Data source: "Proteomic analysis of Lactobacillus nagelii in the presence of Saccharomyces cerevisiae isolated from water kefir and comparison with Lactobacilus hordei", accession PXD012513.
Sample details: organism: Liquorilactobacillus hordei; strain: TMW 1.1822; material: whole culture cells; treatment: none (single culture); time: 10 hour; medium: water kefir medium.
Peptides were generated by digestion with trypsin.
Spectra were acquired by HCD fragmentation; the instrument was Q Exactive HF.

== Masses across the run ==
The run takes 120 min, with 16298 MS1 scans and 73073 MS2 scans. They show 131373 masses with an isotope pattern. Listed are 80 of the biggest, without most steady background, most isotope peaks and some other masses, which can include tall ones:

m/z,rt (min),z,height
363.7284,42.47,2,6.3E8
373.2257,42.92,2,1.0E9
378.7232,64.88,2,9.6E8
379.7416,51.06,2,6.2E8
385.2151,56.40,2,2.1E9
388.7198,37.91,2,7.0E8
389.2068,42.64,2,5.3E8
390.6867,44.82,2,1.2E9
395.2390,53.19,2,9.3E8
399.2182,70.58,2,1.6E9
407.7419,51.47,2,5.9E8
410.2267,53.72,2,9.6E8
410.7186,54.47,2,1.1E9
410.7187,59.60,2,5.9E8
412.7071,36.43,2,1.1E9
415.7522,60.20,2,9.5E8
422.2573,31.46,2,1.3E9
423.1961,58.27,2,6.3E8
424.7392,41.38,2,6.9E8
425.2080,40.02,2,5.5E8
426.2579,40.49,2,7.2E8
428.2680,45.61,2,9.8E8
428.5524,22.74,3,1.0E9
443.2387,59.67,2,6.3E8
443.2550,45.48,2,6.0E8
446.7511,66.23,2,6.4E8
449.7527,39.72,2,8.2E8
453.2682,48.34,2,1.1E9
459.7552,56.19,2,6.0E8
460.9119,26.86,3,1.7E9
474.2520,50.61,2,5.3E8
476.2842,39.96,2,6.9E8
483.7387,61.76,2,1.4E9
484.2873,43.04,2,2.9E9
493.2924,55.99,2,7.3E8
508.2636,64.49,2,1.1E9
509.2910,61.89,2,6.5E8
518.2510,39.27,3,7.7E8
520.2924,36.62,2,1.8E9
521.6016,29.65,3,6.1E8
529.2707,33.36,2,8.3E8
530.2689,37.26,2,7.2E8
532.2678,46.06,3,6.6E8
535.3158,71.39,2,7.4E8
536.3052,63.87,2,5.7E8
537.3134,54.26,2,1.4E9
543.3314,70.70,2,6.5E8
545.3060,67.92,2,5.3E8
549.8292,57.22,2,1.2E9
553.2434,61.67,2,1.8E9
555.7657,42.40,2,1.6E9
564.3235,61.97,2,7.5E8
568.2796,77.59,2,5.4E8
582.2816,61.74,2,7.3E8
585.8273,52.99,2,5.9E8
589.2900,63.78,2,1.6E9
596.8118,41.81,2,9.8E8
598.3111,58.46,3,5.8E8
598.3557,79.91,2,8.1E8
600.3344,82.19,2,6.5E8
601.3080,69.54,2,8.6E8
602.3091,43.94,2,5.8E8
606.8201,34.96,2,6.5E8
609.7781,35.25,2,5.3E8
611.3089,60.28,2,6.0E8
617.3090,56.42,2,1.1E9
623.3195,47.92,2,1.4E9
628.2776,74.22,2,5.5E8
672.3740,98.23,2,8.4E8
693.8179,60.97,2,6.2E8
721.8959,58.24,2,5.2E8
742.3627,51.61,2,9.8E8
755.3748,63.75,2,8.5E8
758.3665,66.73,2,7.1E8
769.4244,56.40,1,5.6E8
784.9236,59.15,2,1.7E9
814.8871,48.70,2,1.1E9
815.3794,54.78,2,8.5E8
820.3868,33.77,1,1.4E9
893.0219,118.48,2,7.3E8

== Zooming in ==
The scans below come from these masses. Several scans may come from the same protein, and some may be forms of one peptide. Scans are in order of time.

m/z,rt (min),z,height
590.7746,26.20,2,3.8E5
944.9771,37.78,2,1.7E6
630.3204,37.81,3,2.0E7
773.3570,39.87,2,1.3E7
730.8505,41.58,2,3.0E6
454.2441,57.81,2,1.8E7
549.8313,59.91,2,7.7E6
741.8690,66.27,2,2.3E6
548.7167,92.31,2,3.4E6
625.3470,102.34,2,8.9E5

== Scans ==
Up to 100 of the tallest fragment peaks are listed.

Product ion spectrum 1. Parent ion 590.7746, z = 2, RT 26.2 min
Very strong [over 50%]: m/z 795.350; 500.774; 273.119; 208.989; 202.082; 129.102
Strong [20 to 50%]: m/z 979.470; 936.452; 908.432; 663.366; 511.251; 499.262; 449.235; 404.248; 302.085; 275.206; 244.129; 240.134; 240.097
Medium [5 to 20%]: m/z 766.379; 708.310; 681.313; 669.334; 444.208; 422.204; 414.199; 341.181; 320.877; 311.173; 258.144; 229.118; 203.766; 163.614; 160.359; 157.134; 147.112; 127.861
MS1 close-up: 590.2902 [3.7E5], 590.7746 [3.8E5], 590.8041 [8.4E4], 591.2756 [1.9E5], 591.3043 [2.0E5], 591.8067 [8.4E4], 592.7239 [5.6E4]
Top candidate: SNAISSSEETR
Estimated confidence: 85%
Close rivals: anything else, probability 15%
Peak labels:
- 202.082: b2
- 273.119: b3
- 708.310: y6
- 795.350: y7
- 908.432: y8
- 979.470: y9

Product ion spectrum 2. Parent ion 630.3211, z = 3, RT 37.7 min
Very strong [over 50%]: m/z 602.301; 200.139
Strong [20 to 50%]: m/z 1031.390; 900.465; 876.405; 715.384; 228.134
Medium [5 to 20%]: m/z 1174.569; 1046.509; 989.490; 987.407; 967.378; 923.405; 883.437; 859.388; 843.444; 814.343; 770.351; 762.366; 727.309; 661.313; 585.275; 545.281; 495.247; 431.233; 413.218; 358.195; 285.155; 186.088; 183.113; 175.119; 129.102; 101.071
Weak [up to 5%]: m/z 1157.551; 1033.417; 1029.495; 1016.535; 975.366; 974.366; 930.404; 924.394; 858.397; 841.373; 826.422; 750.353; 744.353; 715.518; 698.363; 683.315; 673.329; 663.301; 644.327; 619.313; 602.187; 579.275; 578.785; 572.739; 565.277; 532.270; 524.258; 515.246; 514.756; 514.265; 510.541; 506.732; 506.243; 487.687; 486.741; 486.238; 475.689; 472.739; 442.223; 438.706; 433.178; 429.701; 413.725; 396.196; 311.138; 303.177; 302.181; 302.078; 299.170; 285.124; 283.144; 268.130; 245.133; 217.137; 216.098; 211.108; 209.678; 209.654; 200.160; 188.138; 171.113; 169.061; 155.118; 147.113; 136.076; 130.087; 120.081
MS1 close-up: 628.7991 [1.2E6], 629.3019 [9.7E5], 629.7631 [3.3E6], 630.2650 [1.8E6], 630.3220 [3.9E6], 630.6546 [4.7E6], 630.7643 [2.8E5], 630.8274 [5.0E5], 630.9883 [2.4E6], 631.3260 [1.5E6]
Top candidate: KTSNTETNLGQIGNQQR
Estimated confidence: 99%
Peak labels:
- 101.071: imm. Q
- 171.113: internal-LG
- 175.119: y1
- 186.088: internal-GQ
- 200.139: internal-NL-28
- 216.098: internal-NT
- 228.134: internal-NL
- 285.155: internal-NLG
- 299.170: b3-18
- 303.177: y2
- 358.195: y6^2
- 413.218: b4-18
- 429.701: b8-18^2
- 438.706: b8^2
- 442.223: y8-17^2
- 486.238: b9-18^2
- 495.247: b9^2
- 514.265: b5-18
- 514.756: b10-18^2
- 515.246: b5-17
- 532.270: b5
- 545.281: y4
- 578.785: b11-18^2
- 579.275: b11-17^2
- 585.275: y5-17
- 602.301: y5
- 644.327: b12^2
- 661.313: b6
- 698.363: y6-17
- 715.384: y6
- 744.353: b7-18
- 762.366: b7
- 826.422: y7-17
- 843.444: y7
- 858.397: b8-18
- 876.405: b8
- 883.437: y8-17
- 900.465: y8
- 989.490: b9
- 1046.509: b10
- 1157.551: b11-17
- 1174.569: b11

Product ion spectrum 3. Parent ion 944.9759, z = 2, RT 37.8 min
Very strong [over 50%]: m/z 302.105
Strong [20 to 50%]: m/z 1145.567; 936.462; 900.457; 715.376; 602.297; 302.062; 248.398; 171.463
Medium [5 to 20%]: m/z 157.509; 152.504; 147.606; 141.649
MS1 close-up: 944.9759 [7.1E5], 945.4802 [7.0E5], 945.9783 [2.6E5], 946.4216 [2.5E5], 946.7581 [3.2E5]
Same neutral mass as scan 2, in a different charge state and at about the same time. The peaks in common include scan 2's y5, y6 and y8.
Top candidate: KTSNTETNLGQIGNQQR
Estimated confidence: 60%
Close rivals: anything else, probability 40%
Peak labels:
- 602.297: y5
- 715.376: y6
- 900.457: y8
- 936.462: precursor-17^2

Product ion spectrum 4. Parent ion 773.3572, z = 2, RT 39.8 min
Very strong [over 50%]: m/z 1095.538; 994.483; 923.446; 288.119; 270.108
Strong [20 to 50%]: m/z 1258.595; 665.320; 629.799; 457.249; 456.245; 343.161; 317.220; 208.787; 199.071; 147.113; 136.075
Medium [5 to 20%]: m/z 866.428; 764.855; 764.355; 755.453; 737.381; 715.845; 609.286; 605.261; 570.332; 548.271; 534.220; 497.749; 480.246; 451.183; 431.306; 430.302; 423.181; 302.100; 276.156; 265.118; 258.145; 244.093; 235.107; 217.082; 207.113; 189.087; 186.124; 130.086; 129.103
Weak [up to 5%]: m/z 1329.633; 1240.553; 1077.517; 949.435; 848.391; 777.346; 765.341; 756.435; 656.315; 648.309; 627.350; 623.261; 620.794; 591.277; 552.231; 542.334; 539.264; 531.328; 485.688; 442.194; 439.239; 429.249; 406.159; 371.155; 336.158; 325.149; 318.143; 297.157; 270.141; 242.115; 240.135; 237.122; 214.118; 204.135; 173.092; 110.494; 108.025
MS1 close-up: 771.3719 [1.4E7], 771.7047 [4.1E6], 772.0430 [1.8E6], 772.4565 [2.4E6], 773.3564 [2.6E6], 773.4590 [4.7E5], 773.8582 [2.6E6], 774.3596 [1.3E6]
Top candidate: DTAYTAGEKEGFEK
Estimated confidence: 99%
Peak labels:
- 129.103: y1-18
- 130.086: y1-17
- 136.075: imm. Y
- 147.113: y1
- 173.092: internal-TA
- 189.087: a2
- 199.071: b2-18
- 207.113: internal-AY-28
- 217.082: b2
- 235.107: internal-AY
- 237.122: internal-YT-28
- 258.145: y2-18
- 265.118: internal-YT
- 270.108: b3-18
- 276.156: y2
- 288.119: b3
- 318.143: internal-TAY-18
- 336.158: internal-TAY
- 451.183: b4
- 480.246: y4
- 497.749: y9^2
- 534.220: b5-18
- 539.264: y10-18^2
- 548.271: y10^2
- 552.231: b5
- 591.277: y5-18
- 605.261: b6-18
- 609.286: y5
- 620.794: y11-18^2
- 623.261: b6
- 629.799: y11^2
- 656.315: y12-18^2
- 665.320: y12^2
- 715.845: y13^2
- 737.381: y6
- 764.355: precursor-18^2
- 764.855: precursor-18^2 13C
- 866.428: y7
- 923.446: y8
- 994.483: y9
- 1077.517: y10-18
- 1095.538: y10
- 1258.595: y11
- 1329.633: y12

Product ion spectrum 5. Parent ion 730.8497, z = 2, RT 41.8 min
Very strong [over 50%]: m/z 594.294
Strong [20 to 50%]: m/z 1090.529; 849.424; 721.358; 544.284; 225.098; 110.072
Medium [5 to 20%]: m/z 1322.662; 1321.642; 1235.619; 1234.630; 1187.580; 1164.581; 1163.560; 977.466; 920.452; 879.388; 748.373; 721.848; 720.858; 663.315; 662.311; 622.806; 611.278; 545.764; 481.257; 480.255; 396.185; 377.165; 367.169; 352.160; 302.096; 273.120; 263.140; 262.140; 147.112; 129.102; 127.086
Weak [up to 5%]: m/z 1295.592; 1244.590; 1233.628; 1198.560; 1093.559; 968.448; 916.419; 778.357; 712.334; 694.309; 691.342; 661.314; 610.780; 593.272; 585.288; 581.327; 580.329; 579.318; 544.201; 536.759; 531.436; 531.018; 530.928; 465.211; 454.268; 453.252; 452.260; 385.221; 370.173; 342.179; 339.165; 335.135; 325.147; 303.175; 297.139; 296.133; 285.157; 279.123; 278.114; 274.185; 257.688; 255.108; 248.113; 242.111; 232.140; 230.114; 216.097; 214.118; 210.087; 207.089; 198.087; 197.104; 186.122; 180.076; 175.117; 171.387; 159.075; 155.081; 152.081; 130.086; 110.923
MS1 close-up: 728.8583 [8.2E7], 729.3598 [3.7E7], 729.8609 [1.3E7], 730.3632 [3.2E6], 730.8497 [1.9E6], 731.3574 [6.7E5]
Top candidate: unidentified

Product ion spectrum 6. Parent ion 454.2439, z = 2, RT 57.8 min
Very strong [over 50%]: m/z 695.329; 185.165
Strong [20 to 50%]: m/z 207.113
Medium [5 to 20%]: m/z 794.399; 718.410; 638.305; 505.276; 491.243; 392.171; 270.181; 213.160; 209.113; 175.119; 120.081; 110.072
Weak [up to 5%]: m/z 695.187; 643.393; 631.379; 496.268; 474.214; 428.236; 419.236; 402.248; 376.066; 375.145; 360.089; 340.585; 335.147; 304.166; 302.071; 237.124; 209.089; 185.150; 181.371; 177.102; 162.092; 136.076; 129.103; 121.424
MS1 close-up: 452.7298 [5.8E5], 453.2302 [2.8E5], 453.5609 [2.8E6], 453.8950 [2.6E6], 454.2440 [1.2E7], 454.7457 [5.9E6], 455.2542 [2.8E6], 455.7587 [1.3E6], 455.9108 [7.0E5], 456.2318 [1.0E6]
Top candidate: unidentified

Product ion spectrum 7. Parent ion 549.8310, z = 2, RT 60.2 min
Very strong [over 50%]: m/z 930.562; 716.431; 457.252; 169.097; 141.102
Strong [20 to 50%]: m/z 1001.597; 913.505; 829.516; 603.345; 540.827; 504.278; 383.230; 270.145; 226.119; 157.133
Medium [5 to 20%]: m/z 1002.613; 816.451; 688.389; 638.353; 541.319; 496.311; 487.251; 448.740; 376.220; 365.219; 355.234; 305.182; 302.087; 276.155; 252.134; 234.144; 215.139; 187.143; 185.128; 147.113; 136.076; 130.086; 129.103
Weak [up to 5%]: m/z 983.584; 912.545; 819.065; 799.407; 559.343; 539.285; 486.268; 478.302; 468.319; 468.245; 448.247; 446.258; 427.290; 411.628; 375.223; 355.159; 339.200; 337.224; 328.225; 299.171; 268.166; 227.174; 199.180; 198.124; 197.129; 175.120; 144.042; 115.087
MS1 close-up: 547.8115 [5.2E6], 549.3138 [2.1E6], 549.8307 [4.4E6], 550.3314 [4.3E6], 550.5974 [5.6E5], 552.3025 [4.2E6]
Top candidate: unknown

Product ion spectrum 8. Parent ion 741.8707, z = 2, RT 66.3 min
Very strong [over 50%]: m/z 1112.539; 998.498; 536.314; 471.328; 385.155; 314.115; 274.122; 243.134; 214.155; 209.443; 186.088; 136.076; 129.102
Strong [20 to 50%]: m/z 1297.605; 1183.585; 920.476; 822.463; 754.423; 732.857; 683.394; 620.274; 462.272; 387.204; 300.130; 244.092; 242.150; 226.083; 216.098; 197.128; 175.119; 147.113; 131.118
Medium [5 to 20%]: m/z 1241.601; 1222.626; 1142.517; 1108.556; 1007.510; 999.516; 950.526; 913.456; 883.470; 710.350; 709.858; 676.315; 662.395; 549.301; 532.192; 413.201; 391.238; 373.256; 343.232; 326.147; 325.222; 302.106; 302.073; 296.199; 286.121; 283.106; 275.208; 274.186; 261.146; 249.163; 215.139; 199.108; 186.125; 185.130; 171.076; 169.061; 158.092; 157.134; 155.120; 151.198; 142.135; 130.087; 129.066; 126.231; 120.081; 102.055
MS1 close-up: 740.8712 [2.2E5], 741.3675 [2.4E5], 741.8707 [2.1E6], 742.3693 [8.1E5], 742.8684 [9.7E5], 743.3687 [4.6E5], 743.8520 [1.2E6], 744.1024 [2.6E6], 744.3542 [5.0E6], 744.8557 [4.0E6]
Top candidate: KYVASIEESTNEL
Estimated confidence: 90%
Peak labels:
- 102.055: imm. E
- 136.076: imm. Y
- 243.134: y2-18
- 261.146: y2
- 391.238: b3
- 462.272: b4
- 549.301: b5
- 662.395: b6
- 676.315: b12^2
- 732.857: precursor-18^2
- 920.476: b8
- 1007.510: b9
- 1108.556: b10

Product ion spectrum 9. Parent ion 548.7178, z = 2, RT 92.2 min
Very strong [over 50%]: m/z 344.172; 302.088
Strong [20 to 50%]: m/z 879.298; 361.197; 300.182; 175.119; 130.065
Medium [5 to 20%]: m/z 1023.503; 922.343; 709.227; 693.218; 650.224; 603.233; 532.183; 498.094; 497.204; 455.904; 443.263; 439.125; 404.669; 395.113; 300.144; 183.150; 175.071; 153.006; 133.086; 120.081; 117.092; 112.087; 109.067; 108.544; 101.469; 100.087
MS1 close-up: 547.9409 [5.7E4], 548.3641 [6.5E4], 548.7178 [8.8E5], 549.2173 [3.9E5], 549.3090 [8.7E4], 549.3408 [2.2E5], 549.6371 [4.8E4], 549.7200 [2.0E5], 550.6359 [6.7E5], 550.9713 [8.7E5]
Top candidate: not identified

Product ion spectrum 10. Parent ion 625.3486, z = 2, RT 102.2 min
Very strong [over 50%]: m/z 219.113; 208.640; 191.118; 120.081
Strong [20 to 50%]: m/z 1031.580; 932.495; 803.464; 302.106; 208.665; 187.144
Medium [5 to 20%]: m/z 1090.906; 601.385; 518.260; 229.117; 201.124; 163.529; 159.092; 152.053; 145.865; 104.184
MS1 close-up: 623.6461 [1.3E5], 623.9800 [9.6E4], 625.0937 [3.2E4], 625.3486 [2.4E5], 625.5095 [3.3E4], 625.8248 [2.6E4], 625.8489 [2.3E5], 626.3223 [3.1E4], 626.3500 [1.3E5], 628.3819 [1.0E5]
Top candidate: FAVEMAEVILK
Estimated confidence: 80%
Close rivals: anything else, probability 20%
Peak labels:
- 120.081: imm. F
- 191.118: a2
- 201.124: internal-VE-28
- 219.113: b2
- 229.117: internal-VE
- 601.385: y5
- 803.464: y7
- 932.495: y8
- 1031.580: y9

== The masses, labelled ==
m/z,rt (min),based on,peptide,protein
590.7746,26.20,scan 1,SNAISSSEETR,Flagellar assembly protein FliH (A0A3S6QRG2)
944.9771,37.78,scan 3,KTSNTETNLGQIGNQQR (uncertain),"Flagellar assembly protein FliH (A0A3S6QRG2), if the peptide is right"
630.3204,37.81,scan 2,KTSNTETNLGQIGNQQR,Flagellar assembly protein FliH (A0A3S6QRG2)
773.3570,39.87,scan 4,DTAYTAGEKEGFEK,Flagellar assembly protein FliH (A0A3S6QRG2)
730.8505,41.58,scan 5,not assigned,-
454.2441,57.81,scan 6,not assigned,-
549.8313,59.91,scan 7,not assigned,-
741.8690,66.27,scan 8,KYVASIEESTNEL,Flagellar assembly protein FliH (A0A3S6QRG2)
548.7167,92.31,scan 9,not assigned,-
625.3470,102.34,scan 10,FAVEMAEVILK (uncertain),"Flagellar assembly protein FliH (A0A3S6QRG2), if the peptide is right"

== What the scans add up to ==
- Scans 1, 2, 4 and 8: 4 peptides of Flagellar assembly protein FliH (BSQ49_11005, A0A3S6QRG2, Liquorilactobacillus hordei). These scans cover residues 11-21, 32-48, 71-84 and 227-239 of its 239 residues. Scans 3 and 10 may belong here too.